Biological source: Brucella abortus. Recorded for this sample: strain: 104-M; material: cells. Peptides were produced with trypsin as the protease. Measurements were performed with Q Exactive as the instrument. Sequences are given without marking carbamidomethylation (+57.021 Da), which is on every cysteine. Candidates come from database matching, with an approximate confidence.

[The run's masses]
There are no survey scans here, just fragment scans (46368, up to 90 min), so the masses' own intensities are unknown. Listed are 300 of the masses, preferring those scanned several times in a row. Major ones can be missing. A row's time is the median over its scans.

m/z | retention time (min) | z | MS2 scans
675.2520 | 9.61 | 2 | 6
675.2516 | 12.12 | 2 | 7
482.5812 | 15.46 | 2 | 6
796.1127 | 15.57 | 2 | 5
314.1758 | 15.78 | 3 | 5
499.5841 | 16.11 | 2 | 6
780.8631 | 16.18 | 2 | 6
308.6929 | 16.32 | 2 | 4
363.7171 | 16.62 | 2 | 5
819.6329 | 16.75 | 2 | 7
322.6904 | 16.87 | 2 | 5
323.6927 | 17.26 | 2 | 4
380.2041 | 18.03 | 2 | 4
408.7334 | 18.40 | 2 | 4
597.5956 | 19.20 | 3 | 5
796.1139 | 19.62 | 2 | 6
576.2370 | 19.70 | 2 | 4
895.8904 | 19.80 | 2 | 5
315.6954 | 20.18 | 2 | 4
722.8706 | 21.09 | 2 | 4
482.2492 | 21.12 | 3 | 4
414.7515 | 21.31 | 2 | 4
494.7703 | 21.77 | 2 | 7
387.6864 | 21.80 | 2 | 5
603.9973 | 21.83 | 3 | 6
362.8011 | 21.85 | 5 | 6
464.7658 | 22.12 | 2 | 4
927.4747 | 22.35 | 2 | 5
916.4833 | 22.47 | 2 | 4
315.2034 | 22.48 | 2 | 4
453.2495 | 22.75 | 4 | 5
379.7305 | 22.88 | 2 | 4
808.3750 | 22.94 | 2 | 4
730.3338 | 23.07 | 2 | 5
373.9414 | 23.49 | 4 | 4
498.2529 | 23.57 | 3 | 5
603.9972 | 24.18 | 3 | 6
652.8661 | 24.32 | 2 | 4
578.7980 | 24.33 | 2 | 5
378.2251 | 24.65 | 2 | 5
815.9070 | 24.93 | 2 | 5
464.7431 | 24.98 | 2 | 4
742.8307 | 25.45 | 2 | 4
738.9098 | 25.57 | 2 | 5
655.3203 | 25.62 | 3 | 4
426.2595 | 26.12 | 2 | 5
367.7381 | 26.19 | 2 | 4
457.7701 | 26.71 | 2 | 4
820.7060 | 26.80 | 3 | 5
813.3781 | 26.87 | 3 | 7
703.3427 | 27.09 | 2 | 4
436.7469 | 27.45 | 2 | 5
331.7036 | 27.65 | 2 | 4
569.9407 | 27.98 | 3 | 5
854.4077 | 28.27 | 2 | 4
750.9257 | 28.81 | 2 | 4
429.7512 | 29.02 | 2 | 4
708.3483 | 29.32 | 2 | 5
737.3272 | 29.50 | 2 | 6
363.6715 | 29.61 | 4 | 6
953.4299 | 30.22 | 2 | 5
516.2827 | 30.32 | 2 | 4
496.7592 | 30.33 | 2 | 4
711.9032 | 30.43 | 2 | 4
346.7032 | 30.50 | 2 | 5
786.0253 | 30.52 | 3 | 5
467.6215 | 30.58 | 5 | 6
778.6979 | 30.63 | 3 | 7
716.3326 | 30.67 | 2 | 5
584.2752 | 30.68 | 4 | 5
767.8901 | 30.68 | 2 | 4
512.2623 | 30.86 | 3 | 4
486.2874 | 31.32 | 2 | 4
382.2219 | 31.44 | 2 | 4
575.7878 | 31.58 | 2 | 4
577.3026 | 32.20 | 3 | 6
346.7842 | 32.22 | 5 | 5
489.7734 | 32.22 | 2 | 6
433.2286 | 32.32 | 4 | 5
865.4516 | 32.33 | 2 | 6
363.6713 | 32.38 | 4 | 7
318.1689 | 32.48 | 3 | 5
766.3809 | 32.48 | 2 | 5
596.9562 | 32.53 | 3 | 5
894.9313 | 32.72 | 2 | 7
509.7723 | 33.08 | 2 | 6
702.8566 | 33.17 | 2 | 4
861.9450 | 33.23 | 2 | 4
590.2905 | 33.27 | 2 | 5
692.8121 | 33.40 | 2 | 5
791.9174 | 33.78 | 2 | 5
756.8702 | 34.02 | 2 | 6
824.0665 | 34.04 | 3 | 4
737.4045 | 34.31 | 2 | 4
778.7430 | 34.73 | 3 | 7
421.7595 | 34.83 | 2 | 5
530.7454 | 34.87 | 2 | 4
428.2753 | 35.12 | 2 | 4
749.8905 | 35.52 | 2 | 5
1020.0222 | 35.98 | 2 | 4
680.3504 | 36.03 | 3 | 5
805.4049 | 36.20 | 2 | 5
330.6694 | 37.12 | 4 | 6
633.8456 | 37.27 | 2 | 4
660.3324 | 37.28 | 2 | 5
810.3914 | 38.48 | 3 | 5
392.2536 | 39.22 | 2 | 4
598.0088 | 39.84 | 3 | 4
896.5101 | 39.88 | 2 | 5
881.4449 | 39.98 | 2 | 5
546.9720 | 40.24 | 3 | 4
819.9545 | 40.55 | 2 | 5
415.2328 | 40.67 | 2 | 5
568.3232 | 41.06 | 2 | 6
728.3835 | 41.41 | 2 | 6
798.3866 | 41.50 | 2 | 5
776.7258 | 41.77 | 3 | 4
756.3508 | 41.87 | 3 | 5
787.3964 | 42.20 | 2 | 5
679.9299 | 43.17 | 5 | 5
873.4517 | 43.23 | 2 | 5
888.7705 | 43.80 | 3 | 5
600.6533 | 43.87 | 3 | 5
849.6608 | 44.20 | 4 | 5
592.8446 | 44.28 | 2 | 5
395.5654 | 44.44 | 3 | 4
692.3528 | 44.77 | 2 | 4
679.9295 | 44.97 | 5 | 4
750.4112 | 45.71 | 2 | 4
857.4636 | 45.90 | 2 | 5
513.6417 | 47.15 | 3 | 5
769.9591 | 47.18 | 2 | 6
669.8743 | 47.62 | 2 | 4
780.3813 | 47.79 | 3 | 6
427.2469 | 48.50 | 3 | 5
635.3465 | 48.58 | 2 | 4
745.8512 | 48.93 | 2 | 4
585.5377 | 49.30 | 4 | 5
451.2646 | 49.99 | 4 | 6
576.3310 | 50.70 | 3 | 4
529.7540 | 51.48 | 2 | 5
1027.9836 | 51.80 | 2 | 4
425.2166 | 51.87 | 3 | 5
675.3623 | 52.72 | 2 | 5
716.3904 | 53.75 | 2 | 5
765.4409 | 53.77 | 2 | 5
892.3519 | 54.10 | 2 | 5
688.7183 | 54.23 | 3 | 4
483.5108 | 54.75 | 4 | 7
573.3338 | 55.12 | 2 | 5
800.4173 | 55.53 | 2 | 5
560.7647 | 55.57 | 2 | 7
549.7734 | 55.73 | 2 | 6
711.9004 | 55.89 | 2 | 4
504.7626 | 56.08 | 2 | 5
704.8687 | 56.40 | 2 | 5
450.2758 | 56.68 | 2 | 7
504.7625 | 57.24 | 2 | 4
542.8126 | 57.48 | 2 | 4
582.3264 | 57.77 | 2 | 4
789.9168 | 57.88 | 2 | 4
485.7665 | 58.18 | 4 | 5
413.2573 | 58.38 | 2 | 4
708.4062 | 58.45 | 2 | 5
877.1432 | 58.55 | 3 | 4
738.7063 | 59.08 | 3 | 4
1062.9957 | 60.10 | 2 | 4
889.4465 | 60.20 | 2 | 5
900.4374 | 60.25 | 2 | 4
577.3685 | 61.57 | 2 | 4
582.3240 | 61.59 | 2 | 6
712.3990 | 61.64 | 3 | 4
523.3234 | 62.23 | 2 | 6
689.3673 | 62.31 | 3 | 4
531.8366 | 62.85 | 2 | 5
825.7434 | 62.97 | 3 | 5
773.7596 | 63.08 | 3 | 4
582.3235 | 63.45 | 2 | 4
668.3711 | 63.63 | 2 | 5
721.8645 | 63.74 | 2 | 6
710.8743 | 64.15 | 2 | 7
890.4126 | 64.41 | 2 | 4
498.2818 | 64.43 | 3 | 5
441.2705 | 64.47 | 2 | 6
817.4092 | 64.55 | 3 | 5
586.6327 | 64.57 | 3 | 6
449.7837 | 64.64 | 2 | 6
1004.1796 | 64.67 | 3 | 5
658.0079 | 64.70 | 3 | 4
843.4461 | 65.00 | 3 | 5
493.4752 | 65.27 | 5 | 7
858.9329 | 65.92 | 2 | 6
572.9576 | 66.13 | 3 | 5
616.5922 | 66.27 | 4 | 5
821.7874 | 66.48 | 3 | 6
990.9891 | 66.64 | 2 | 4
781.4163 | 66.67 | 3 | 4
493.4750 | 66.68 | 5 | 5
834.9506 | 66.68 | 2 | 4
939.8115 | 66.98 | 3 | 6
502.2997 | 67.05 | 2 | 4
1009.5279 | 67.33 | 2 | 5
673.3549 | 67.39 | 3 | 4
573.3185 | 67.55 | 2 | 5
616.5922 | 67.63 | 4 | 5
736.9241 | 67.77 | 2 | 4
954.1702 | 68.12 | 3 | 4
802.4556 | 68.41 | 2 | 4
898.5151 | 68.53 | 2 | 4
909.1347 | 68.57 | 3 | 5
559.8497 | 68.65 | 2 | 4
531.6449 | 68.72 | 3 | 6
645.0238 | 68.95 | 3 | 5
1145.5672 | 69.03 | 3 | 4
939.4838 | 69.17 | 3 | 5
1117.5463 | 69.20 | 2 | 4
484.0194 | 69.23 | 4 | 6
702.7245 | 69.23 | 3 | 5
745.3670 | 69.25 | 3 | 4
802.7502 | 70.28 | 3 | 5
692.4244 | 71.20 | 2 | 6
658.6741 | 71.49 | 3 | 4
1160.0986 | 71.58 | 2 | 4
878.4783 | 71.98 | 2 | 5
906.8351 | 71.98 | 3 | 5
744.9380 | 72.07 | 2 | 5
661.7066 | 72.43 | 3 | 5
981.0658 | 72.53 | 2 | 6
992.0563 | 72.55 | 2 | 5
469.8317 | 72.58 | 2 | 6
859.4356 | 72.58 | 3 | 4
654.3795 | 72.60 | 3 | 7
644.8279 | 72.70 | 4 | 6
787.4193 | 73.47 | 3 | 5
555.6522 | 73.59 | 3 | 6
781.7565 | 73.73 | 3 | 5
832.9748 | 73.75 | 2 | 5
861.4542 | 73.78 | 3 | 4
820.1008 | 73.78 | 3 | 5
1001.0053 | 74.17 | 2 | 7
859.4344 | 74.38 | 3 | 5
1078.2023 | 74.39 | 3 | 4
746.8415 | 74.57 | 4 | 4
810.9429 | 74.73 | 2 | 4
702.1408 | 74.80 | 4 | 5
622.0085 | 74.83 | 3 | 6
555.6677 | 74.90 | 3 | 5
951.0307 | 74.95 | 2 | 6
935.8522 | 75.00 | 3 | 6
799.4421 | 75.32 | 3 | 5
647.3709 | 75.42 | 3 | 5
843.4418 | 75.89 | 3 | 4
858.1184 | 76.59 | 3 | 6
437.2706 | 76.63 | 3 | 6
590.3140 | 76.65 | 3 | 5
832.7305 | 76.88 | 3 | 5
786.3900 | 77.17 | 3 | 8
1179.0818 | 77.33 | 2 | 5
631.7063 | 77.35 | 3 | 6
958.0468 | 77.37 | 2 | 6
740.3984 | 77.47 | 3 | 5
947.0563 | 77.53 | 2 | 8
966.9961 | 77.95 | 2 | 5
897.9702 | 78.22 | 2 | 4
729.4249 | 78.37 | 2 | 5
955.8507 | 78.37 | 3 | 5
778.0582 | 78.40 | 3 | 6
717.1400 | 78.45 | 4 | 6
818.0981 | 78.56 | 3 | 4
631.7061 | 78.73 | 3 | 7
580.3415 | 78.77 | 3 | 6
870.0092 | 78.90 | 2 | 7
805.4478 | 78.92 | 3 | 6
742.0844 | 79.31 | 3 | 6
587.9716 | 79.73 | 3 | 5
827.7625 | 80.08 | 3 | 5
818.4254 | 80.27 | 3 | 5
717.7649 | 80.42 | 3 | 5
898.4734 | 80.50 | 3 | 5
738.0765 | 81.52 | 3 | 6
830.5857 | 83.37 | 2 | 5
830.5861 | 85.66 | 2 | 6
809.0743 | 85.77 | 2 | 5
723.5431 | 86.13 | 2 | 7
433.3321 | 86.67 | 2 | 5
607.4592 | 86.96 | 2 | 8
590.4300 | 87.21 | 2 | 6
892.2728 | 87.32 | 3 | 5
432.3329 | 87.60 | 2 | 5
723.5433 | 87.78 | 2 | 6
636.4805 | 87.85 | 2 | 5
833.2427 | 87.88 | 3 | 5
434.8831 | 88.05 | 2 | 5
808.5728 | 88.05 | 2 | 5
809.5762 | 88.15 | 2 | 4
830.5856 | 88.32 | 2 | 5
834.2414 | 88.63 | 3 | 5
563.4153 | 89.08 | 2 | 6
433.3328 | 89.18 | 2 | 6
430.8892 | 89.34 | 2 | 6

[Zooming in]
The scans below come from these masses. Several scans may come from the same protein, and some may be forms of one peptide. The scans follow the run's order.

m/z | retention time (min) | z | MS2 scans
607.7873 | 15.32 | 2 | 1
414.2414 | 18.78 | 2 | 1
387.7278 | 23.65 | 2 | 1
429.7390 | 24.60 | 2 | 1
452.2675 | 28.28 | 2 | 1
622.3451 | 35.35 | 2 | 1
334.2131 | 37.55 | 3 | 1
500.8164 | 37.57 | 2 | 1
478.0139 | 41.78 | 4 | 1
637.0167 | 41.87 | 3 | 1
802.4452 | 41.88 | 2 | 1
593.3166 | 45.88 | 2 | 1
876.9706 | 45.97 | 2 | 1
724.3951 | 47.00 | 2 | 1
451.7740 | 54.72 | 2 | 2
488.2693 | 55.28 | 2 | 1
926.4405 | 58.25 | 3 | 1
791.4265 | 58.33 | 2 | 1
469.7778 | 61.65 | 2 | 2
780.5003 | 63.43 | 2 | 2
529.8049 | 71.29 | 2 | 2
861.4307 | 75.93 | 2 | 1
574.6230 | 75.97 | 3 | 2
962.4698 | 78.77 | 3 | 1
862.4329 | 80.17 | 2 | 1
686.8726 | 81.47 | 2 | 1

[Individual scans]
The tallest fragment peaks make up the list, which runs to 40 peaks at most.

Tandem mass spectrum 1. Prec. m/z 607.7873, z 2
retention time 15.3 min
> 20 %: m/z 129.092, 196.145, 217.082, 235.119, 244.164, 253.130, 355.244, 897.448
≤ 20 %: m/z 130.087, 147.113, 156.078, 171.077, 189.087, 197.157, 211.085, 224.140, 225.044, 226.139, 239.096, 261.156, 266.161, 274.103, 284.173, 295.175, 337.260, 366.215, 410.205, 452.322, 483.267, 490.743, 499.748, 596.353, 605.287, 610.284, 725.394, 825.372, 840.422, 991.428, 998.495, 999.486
Identified fragments: y1 +K = 147.113 | y2 +H = 284.173 | y4 +QA = 483.267 | y5 +L = 596.353 | y6 +E = 725.394 | y7 +D = 840.422 | y8 +G = 897.448 | y9 +T = 998.495 | y9++ = 499.748 | b2 +TD = 217.082 | y1-NH3 = 130.087 | y2-H2O = 266.161 | y9-H2O++ = 490.743 | a2 = 189.087 | int(DTG) = 274.103
Top candidate: TDTGDELQAHK 99%

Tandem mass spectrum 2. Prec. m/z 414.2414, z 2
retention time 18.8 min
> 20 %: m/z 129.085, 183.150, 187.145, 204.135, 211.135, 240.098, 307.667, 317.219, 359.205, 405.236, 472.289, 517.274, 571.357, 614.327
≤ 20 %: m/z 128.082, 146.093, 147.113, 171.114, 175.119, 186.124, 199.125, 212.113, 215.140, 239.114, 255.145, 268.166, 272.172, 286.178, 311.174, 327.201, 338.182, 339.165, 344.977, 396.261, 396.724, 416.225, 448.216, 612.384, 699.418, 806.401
Identified fragments: y1 +R = 175.119 | y2 +P = 272.172 | y3 +S = 359.205 | y4 +L = 472.289 | y5 +V = 571.357 | y6 +Q = 699.418 | y2-NH3 = 255.145 | b2-H2O = 239.114 | b2-NH3 = 240.098 | b3-H2O = 338.182 | b3-NH3 = 339.165 | precursor-H2O++ = 405.236
Top candidate: QQVLSPR 99%

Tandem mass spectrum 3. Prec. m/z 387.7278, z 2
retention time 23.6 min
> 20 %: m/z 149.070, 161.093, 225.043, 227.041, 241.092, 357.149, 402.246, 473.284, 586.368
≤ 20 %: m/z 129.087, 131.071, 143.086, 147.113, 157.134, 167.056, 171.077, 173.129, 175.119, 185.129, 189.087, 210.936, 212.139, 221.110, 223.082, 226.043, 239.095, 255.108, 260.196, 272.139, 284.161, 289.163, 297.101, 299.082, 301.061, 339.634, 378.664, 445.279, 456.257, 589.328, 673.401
Identified fragments: y1 +R = 175.119 | y2 +N = 289.163 | y3 +L = 402.246 | y4 +A = 473.284 | y5 +I = 586.368 | y6 +S = 673.401 | b2 +TS = 189.087 | y2-NH3 = 272.139 | y4-NH3 = 456.257 | b2-H2O = 171.077 | b3-H2O = 284.161 | a2 = 161.093 | int(IA-CO) = 157.134 | int(IA) = 185.129
Top candidate: TSIALNR 99%

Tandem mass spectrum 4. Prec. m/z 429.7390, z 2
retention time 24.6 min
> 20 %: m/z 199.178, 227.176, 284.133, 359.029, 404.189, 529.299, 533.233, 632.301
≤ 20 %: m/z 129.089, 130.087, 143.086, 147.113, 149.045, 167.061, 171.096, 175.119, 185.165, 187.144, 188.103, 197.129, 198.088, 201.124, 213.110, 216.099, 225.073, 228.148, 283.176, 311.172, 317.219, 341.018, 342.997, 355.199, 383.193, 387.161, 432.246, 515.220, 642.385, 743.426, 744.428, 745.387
Identified fragments: y1 +R = 175.119 | y4 +GGD = 404.189 | y5 +E = 533.233 | y6 +V = 632.301 | y7 +L = 745.387 | b2 +LL = 227.176 | y4-NH3 = 387.161 | y5-H2O = 515.220 | a2 = 199.178
Top candidate: LLVEGGDR 99%

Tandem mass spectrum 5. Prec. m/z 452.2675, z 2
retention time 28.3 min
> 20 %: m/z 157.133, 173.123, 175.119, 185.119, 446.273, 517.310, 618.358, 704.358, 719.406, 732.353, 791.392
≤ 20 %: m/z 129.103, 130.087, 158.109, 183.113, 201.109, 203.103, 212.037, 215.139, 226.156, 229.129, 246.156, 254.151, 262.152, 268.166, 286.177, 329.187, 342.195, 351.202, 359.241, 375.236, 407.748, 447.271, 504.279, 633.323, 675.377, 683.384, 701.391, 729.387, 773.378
Identified fragments: y1 +R = 175.119 | y2 +A = 246.156 | y3 +I = 359.241 | y4 +S = 446.273 | y5 +A = 517.310 | y6 +T = 618.358 | y7 +T = 719.406 | b3 +ALT = 286.177 | y2-NH3 = 229.129 | y7-H2O = 701.391 | y7-H2O++ = 351.202 | y8-H2O++ = 407.748 | b3-H2O = 268.166 | a2 = 157.133 | int(TT) = 203.103 | int(LT) = 215.139
Top candidate: ALTTASIAR 99%
Apparently also in the isolation window: LSAEELSR (2+), giving y2 = 262.152 | y3 = 375.236 | y4 = 504.279 | y5 = 633.323 | y6 = 704.358 | y7 = 791.392

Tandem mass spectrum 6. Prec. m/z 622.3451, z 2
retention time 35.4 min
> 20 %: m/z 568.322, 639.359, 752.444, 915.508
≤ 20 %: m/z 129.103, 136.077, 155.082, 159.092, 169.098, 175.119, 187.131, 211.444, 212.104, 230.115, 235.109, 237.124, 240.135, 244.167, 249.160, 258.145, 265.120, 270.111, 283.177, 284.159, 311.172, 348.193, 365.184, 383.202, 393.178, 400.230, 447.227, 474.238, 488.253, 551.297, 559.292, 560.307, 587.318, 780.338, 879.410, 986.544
Identified fragments: y8 = 915.508 | y9 +A = 986.544 | b3 +SVA = 258.145 | y1-H2O = 129.103 | b2-H2O = 169.098 | b3-H2O = 240.135 | b4-H2O = 311.172 | Imm-W = 159.092
Top candidate: SVAAAWNNLGLK 60%

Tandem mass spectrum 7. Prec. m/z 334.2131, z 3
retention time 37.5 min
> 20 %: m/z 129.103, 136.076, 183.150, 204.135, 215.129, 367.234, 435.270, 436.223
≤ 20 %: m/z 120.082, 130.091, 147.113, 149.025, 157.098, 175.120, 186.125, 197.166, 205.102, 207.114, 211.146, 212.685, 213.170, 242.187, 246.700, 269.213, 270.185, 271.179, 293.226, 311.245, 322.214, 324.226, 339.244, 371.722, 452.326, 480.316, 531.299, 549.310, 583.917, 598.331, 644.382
Identified fragments: y1 +K = 147.113 | y2 +G = 204.135 | y4 +TM = 436.223 | y5 +L = 549.310 | b2 +LK = 242.187 | b3 +P = 339.244 | b4 +I = 452.326 | y1-H2O = 129.103 | y2-H2O = 186.125 | y5-H2O = 531.299 | y6-H2O = 644.382 | y8-H2O++ = 435.270 | b3-NH3 = 322.214 | a3 = 311.245
Top candidate: LKPILTMGK 99%

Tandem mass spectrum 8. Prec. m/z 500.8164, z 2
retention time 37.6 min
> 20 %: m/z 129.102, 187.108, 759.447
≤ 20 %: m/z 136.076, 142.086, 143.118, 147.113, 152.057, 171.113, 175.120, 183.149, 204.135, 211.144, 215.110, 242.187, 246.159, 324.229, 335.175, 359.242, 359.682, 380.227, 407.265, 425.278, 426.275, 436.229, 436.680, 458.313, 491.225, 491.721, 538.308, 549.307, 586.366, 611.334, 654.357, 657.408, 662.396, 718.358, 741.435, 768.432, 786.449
The same neutral mass as scan 7, at another charge and at about the same time. Shared peaks include scan 7's b2, y1, y2, y4 and y5.
Identified fragments: y1 +K = 147.113 | y2 +G = 204.135 | y3 +M = 335.175 | y4 +T = 436.229 | y5 +L = 549.307 | y6 +I = 662.396 | y7 +P = 759.447 | y7++ = 380.227 | b2 +LK = 242.187 | y1-H2O = 129.102 | y2-NH3 = 187.108 | y7-H2O = 741.435 | int(PIL) = 324.229 | int(PILT) = 425.278
Top candidate: LKPILTMGK 99%
Apparently also in the isolation window: DVEAQVLAR (2+), giving y1 = 175.120 | y2 = 246.159 | y3 = 359.242 | y4 = 458.313 | y5 = 586.366 | y6 = 657.408 | y7 = 786.449

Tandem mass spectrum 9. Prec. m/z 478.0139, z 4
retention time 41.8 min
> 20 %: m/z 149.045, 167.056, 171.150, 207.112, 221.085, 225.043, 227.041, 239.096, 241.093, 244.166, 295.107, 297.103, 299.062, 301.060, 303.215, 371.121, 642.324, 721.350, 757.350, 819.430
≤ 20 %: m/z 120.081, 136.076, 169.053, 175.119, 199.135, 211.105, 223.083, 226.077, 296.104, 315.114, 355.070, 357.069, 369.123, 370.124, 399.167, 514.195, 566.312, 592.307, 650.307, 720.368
Identified fragments: y1 +R = 175.119 | y2 +K = 303.215 | y5 +SSD = 592.307 | y6 +Q = 720.368 | y7 +V = 819.430 | b5 = 566.312 | Imm-F = 120.081
Top candidate: APHIFVNPTIVQSSDKR 90%

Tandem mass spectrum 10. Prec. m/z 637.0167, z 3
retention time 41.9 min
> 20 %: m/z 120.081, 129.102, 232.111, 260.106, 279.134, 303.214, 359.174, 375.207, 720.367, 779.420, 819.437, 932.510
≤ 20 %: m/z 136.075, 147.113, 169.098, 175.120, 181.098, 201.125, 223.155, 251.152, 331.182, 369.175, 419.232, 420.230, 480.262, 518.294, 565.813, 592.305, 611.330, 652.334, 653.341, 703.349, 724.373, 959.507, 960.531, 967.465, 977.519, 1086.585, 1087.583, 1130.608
Same neutral mass as scan 9, at another charge and at about the same time. The peaks in common include scan 9's y1, y2, y5, y6 and y7.
Identified fragments: y1 +R = 175.120 | y2 +K = 303.214 | y5 +SSD = 592.305 | y6 +Q = 720.367 | y7 +V = 819.437 | y8 +I = 932.510 | y10 +PT = 1130.608 | y10++ = 565.813 | b2 +AP = 169.098 | b7 = 779.420 | b9 +PT = 977.519 | y6-NH3 = 703.349 | b9-H2O = 959.507 | b9-H2O++ = 480.262 | Imm-F = 120.081
Top candidate: APHIFVNPTIVQSSDKR 99%

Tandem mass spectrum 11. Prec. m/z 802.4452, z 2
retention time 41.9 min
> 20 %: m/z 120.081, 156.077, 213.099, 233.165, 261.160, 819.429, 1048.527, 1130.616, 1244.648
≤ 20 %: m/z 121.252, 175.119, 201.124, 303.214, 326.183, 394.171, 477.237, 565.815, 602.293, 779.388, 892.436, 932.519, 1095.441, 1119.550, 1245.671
Against scan 9, this peptide measures about 305.15 Da lighter. Recurring here: that scan's y1, y2 and y7. Shifted by that mass: that scan's b5 to 261.160 (b2 here).
Identified fragments: y1 +R = 175.119 | y2 +K = 303.214 | y7 = 819.429 | y8 +I = 932.519 | y10 +PT = 1130.616 | y10++ = 565.815 | y11 +N = 1244.648 | b2 +IF = 261.160 | a2 = 233.165 | Imm-F = 120.081
Top candidate: IFVNPTIVQSSDKR 99%

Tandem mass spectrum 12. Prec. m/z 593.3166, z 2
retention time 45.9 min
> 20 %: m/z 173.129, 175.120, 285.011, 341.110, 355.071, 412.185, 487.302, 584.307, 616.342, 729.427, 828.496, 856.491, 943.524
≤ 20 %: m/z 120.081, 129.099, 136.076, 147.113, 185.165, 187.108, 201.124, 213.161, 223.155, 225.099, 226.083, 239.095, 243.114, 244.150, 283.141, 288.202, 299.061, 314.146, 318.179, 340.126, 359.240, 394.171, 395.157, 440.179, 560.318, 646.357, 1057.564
Identified fragments: y1 +R = 175.120 | y2 +L = 288.202 | y3 +A = 359.240 | y4 +Q = 487.302 | y5 +E = 616.342 | y6 +L = 729.427 | y7 +V = 828.496 | y8 +D = 943.524 | y9 +N = 1057.564 | b2-H2O = 225.099 | b2-NH3 = 226.083 | b3-H2O = 340.126 | b3-NH3 = 341.110 | b4-NH3 = 440.179 | precursor-H2O++ = 584.307 | int(VL-CO) = 185.165 | int(VL) = 213.161
Top candidate: QNDVLEQALR 99%

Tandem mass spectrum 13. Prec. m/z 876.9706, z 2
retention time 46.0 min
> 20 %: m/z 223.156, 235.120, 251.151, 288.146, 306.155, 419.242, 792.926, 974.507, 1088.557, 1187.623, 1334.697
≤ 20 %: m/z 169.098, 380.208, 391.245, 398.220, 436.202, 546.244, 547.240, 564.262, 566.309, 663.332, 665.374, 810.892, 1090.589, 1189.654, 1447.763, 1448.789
Compared with scan 9, this peptide measures about 156.10 Da lighter. Recurring here: scan 9's b5. Shifted by that mass: that scan's y5 to 436.202 (y4 here), y6 to 564.262 (y5 here), y7 to 663.332 (y6 here).
Identified fragments: y4 = 436.202 | y5 +Q = 564.262 | y6 +V = 663.332 | y9 +PTI = 974.507 | y10 +N = 1088.557 | y11 +V = 1187.623 | y12 +F = 1334.697 | y13 +I = 1447.763 | y14++ +H = 792.926 | b2 +AP = 169.098 | b3 +H = 306.155 | b4 +I = 419.242 | b5 +F = 566.309 | b6 +V = 665.374 | b10 = 1090.589 | b11 +V = 1189.654 | y5-H2O = 546.244 | y5-NH3 = 547.240 | b3-H2O = 288.146 | a4 = 391.245 | int(HI-CO) = 223.156 | int(PH) = 235.120 | int(HI) = 251.151 | int(HIF) = 398.220
Top candidate: APHIFVNPTIVQSSDK 99%

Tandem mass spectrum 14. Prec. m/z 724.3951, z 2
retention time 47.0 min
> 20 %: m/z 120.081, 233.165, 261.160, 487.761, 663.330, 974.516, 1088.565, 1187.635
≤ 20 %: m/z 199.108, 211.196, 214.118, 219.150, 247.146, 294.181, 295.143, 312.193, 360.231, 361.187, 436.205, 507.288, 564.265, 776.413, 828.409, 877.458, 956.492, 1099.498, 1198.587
Relative to scan 11, the neutral mass is about 156.10 Da lighter. The peaks in common include that scan's b2. Moved by the same mass, divided by the ion's charge: that scan's y7 to 663.330 (y6 here), y8 to 776.413 (y7 here), y10 to 974.516 (y9 here), y10++ to 487.761 (y9++ here), y11 to 1088.565 (y10 here).
Identified fragments: y4 = 436.205 | y5 +Q = 564.265 | y6 +V = 663.330 | y7 +I = 776.413 | y8 +T = 877.458 | y9 +P = 974.516 | y9++ = 487.761 | y10 +N = 1088.565 | y11 +V = 1187.635 | b2 +IF = 261.160 | b3 +V = 360.231 | y9-H2O = 956.492 | a2 = 233.165 | int(PT) = 199.108 | int(VN) = 214.118 | int(FV-CO) = 219.150 | int(FV) = 247.146 | int(PTI-H2O) = 294.181 | int(PTI) = 312.193 | int(FVN) = 361.187 | Imm-F = 120.081
Top candidate: IFVNPTIVQSSDK 99%

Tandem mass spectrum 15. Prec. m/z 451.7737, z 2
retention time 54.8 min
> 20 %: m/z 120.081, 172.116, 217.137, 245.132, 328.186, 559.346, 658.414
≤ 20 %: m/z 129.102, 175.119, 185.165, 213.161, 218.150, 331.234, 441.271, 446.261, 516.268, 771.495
Identified fragments: y2 +AK = 218.150 | y3 +L = 331.234 | y4 +D = 446.261 | y5 +I = 559.346 | y6 +V = 658.414 | y7 +L = 771.495 | b2 +ML = 245.132 | y1-H2O = 129.102 | a2 = 217.137 | int(LV-CO) = 185.165 | int(LV) = 213.161 | int(VID) = 328.186 | int(LVID) = 441.271
Top candidate: MLVIDLAK 99%

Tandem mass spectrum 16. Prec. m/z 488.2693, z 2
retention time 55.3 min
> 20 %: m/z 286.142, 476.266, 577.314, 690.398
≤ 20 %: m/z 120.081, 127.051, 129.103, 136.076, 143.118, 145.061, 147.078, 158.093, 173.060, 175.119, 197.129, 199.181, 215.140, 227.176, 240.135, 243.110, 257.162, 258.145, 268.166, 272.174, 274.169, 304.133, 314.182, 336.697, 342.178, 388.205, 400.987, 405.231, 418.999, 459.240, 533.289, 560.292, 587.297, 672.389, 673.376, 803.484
Identified fragments: y1 +R = 175.119 | y3 +MV = 405.231 | y4 +A = 476.266 | y5 +T = 577.314 | y6 +L = 690.398 | y7 +L = 803.484 | b3 +DGL = 286.142 | y1-NH3 = 158.093 | y2-NH3 = 257.162 | y3-NH3 = 388.205 | y4-NH3 = 459.240 | y5-NH3 = 560.292 | y6-H2O = 672.389 | y6-NH3 = 673.376 | y6-H2O++ = 336.697 | a2 = 145.061 | a3 = 258.145 | int(LT-H2O) = 197.129 | int(LL-CO) = 199.181 | int(LT) = 215.140 | int(LL) = 227.176 | int(TAM) = 304.133
Top candidate: DGLLTAMVR 99%

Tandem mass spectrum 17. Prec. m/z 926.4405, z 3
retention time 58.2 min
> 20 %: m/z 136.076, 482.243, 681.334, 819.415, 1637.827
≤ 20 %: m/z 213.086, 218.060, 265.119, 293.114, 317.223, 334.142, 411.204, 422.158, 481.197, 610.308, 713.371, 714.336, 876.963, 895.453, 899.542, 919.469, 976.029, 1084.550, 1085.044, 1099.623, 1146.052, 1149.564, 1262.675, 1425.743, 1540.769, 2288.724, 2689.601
Identified fragments: y8 = 899.542 | y10 +AE = 1099.623 | y11 +Y = 1262.675 | y12 +Y = 1425.743 | y12++ = 713.371 | y13 +D = 1540.769 | y14 +P = 1637.827 | y14++ = 819.415 | y16++ +SI = 919.469 | y17++ +L = 976.029 | y19++ +GC = 1084.550 | b4 = 481.197 | b3-H2O = 334.142 | int(PD) = 213.086 | int(GC) = 218.060 | int(TY) = 265.119 | int(YE) = 293.114 | int(YEE) = 422.158 | Imm-Y = 136.076 | y19++ isotope = 1085.044
Top candidate: STYEEGCLSIPDYYAEVERPATVK 90%

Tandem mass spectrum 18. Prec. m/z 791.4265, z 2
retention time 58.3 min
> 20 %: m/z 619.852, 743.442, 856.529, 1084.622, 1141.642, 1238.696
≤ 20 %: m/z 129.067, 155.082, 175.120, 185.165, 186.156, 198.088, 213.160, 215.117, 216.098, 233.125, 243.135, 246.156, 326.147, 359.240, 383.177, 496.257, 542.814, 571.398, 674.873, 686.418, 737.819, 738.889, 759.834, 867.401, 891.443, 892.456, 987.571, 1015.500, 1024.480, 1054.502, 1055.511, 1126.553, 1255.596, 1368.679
Identified fragments: y1 +R = 175.120 | y2 +A = 246.156 | y3 +I = 359.240 | y5 +IV = 571.398 | y6 +D = 686.418 | y7 +G = 743.442 | y8 +L = 856.529 | y9 +M = 987.571 | y10 +P = 1084.622 | y10++ = 542.814 | y11 +G = 1141.642 | y12 +P = 1238.696 | y12++ = 619.852 | b2 +AG = 129.067 | b3 +S = 216.098 | y13-H2O++ = 674.873 | b3-H2O = 198.088 | b4-H2O = 326.147 | int(PG) = 155.082 | int(IV-CO) = 185.165 | int(IV) = 213.160 | int(PGPM) = 383.177 | int(PGPML) = 496.257
Top candidate: AGSQPGPMLGDIVIAR 99%

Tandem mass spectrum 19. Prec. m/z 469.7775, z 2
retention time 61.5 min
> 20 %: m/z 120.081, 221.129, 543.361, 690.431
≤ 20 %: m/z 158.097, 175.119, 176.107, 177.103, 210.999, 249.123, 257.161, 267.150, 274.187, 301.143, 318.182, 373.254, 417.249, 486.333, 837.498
Identified fragments: y1 +R = 175.119 | y2 +V = 274.187 | y3 +V = 373.254 | y4 +L = 486.333 | y5 +G = 543.361 | y6 +F = 690.431 | y7 +F = 837.498 | b2 +TF = 249.123 | y2-NH3 = 257.161 | a2 = 221.129 | int(FGL) = 318.182 | int(FGLV) = 417.249 | Imm-F = 120.081
Top candidate: TFFGLVVR 99%

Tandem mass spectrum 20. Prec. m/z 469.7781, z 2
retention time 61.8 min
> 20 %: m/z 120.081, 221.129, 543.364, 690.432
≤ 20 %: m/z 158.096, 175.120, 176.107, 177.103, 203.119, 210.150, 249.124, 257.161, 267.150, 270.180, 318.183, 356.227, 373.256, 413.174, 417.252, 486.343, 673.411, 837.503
The same precursor as scan 19 and at about the same time. Shared peaks include scan 19's b2, y1, y3, y4, y5, y6 and y7.
Identified fragments: y1 +R = 175.120 | y3 +VV = 373.256 | y4 +L = 486.343 | y5 +G = 543.364 | y6 +F = 690.432 | y7 +F = 837.503 | b2 +TF = 249.124 | y1-NH3 = 158.096 | y2-NH3 = 257.161 | y3-NH3 = 356.227 | y6-NH3 = 673.411 | a2 = 221.129 | int(GLV) = 270.180 | int(FGL) = 318.183 | int(FGLV) = 417.252 | Imm-F = 120.081
Top candidate: TFFGLVVR 99%

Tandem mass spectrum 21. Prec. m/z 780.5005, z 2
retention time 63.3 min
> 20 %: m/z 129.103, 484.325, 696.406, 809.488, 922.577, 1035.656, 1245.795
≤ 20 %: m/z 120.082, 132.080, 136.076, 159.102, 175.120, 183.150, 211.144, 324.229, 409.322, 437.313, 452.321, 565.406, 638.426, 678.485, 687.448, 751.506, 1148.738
Identified fragments: y1 +R = 175.120 | y4 +PVL = 484.325 | y6 +PD = 696.406 | y7 +L = 809.488 | y8 +I = 922.577 | y9 +I = 1035.656 | y10 +L = 1148.738 | y11 +P = 1245.795 | y12++ +K = 687.448 | b6 = 638.426 | b7 +I = 751.506 | int(PL-CO) = 183.150 | int(PL) = 211.144 | int(PLI) = 324.229 | int(PLII) = 437.313 | int(KPLI) = 452.321
Top candidate: SVKPLIILPDPVLR 99%

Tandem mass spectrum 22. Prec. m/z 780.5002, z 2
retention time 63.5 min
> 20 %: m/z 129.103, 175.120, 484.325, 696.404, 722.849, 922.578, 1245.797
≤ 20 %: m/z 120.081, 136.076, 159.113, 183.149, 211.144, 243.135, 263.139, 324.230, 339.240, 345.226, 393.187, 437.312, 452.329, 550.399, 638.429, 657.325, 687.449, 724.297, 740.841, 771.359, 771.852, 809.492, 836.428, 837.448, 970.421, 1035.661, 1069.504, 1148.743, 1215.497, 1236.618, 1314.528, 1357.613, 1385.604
Same precursor as scan 21 and at about the same time. Shared peaks include scan 21's y4, y6, y7, y8, y9, y10, y11 and y12++.
Identified fragments: y1 +R = 175.120 | y4 +PVL = 484.325 | y6 +PD = 696.404 | y7 +L = 809.492 | y8 +I = 922.578 | y9 +I = 1035.661 | y10 +L = 1148.743 | y11 +P = 1245.797 | y12++ +K = 687.449 | b6 = 638.429 | a2 = 159.113 | int(PL-CO) = 183.149 | int(PL) = 211.144 | int(PLI) = 324.230 | int(KPL) = 339.240 | int(PLII) = 437.312 | int(PLIIL) = 550.399
Top candidate: SVKPLIILPDPVLR 99%

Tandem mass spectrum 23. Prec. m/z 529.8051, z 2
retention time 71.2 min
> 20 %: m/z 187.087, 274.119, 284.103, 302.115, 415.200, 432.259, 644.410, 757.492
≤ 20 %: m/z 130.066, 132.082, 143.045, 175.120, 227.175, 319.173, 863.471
Identified fragments: y1 +R = 175.120 | y3 +SG = 319.173 | y4 +L = 432.259 | y6 +LV = 644.410 | y7 +L = 757.492 | b2 +DW = 302.115 | b3 +L = 415.200 | b2-H2O = 284.103 | a2 = 274.119 | int(LL) = 227.175
Top candidate: DWLLVLSGR 99%

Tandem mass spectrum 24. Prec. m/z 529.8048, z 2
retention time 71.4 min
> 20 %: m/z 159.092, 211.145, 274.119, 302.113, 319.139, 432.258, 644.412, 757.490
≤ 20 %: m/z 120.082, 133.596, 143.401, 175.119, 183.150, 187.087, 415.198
The same precursor as scan 23 and at about the same time. Recurring here: scan 23's b2, b3, y1, y4, y6 and y7.
Identified fragments: y1 +R = 175.119 | y4 +LSG = 432.258 | y6 +LV = 644.412 | y7 +L = 757.490 | b2 +DW = 302.113 | b3 +L = 415.198 | a2 = 274.119 | Imm-W = 159.092
Top candidate: DWLLVLSGR 99%

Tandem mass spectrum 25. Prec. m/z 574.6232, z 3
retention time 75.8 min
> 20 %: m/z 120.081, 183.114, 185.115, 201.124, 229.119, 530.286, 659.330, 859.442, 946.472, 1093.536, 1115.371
Identified fragments: y4 = 530.286 | y5 +E = 659.330 | y7 +SL = 859.442 | y8 +S = 946.472 | y9 +F = 1093.536 | b2 +LD = 229.119 | a2 = 201.124 | Imm-F = 120.081
Top candidate: LDAESLFSSLEHFAR 90%

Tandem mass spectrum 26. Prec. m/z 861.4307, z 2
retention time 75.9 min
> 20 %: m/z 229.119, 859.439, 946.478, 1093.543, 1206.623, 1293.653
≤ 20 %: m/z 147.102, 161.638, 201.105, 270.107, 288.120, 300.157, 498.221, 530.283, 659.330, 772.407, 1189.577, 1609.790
Same neutral mass as scan 25, in a different charge state and at about the same time. The peaks in common include that scan's b2, y4, y5, y7, y8 and y9.
Identified fragments: y4 = 530.283 | y5 +E = 659.330 | y6 +L = 772.407 | y7 +S = 859.439 | y8 +S = 946.478 | y9 +F = 1093.543 | y10 +L = 1206.623 | y11 +S = 1293.653 | b2 +LD = 229.119 | b3 +A = 300.157 | y10-NH3 = 1189.577 | b5-H2O = 498.221 | int(AES-H2O) = 270.107 | int(AES) = 288.120
Top candidate: LDAESLFSSLEHFAR 99%

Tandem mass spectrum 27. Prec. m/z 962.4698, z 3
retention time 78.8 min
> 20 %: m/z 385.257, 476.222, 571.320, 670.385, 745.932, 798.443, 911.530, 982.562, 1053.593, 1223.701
Identified fragments: y3 +PIR = 385.257 | y5 +GE = 571.320 | y6 +V = 670.385 | y7 +Q = 798.443 | y8 +I = 911.530 | y9 +A = 982.562 | y10 +A = 1053.593 | y12 +GL = 1223.701 | y15++ +PGI = 745.932
Top candidate: FASDMFDTMYDAPGIGLAAIQVGEPIR 90%

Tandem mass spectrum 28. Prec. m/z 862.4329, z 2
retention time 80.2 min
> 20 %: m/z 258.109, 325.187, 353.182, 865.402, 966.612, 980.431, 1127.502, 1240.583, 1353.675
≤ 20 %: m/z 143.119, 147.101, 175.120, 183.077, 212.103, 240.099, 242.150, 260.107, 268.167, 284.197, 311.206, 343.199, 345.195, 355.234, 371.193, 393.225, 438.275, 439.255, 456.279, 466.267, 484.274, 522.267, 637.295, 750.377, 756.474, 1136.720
Identified fragments: y1 +R = 175.120 | y3 +AF = 393.225 | y4 +E = 522.267 | y5 +D = 637.295 | y6 +I = 750.377 | y7 +D = 865.402 | y8 +D = 980.431 | y9 +F = 1127.502 | y10 +I = 1240.583 | y11 +L = 1353.675 | b3 +EAG = 258.109 | b4 +L = 371.193 | b5 +L = 484.274 | b2-H2O = 183.077 | b3-H2O = 240.099 | b4-H2O = 353.182 | b5-H2O = 466.267 | a4 = 343.199 | a5 = 456.279 | int(AGL) = 242.150 | int(GLL) = 284.197 | int(AGLL) = 355.234
Top candidate: EAGLLIFDDIDEAFR 99%

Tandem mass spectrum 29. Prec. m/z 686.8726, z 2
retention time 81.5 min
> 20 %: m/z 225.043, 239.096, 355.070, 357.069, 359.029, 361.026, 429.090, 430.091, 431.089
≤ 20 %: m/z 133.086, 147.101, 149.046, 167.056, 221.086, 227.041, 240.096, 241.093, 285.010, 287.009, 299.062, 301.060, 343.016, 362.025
Identified fragments: -
Top candidate: unidentified

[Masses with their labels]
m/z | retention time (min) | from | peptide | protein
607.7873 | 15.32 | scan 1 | TDTGDELQAHK | Transcriptional regulator, TetR family (Q57CC6)
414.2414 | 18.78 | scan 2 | QQVLSPR | Transcriptional regulator, TetR family (Q57CC6)
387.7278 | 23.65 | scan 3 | TSIALNR | Transcriptional regulator, TetR family (Q57CC6)
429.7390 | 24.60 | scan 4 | LLVEGGDR | Transcriptional regulator, TetR family (Q57CC6)
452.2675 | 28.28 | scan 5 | ALTTASIAR | Transcriptional regulator, TetR family (Q57CC6)
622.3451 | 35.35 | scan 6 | SVAAAWNNLGLK (uncertain) | ybeY, if the peptide is right
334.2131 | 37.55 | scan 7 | LKPILTMGK | Transcriptional regulator, TetR family (Q57CC6)
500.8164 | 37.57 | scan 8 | LKPILTMGK | Transcriptional regulator, TetR family (Q57CC6)
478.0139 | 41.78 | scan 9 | APHIFVNPTIVQSSDKR | def-2
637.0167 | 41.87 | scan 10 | APHIFVNPTIVQSSDKR | def-2
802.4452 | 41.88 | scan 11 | IFVNPTIVQSSDKR | def-2
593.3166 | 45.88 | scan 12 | QNDVLEQALR | Transcriptional regulator, TetR family (Q57CC6)
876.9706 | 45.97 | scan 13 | APHIFVNPTIVQSSDK | def-2
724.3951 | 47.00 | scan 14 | IFVNPTIVQSSDK | def-2
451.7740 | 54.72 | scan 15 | MLVIDLAK | def-2
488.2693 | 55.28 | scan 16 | DGLLTAMVR | Transcriptional regulator, TetR family (Q57CC6)
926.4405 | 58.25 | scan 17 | STYEEGCLSIPDYYAEVERPATVK | def-2
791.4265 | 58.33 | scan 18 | AGSQPGPMLGDIVIAR | ybeY
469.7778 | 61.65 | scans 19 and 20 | TFFGLVVR | Transcriptional regulator, TetR family (Q57CC6)
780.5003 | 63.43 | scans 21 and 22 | SVKPLIILPDPVLR | def-2
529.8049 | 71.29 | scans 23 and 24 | DWLLVLSGR | Transcriptional regulator, TetR family (Q57CC6)
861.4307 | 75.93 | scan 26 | LDAESLFSSLEHFAR | Transcriptional regulator, TetR family (Q57CC6)
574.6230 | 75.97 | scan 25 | LDAESLFSSLEHFAR | Transcriptional regulator, TetR family (Q57CC6)
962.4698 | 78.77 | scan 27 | FASDMFDTMYDAPGIGLAAIQVGEPIR | def-2
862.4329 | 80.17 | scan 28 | EAGLLIFDDIDEAFR | Transcriptional regulator, TetR family (Q57CC6)
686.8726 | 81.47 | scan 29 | no label | -

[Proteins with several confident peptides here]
- Scans 1, 2, 3, 4, 5, 7, 8, 12, 16, 19, 20, 23, 24, 25, 26 and 28: 12 peptides of Transcriptional regulator, TetR family (BruAb1_1377, Q57CC6). These scans cover residues 2-46, 63-71, 87-117 and 146-177 of its 213 residues.
- Scans 9, 10, 11, 13, 14, 15, 17, 21, 22 and 27: 8 peptides of Peptide deformylase (def-2, Q576S9). These scans cover residues 14-27, 43-77 and 83-123 of its 187 residues.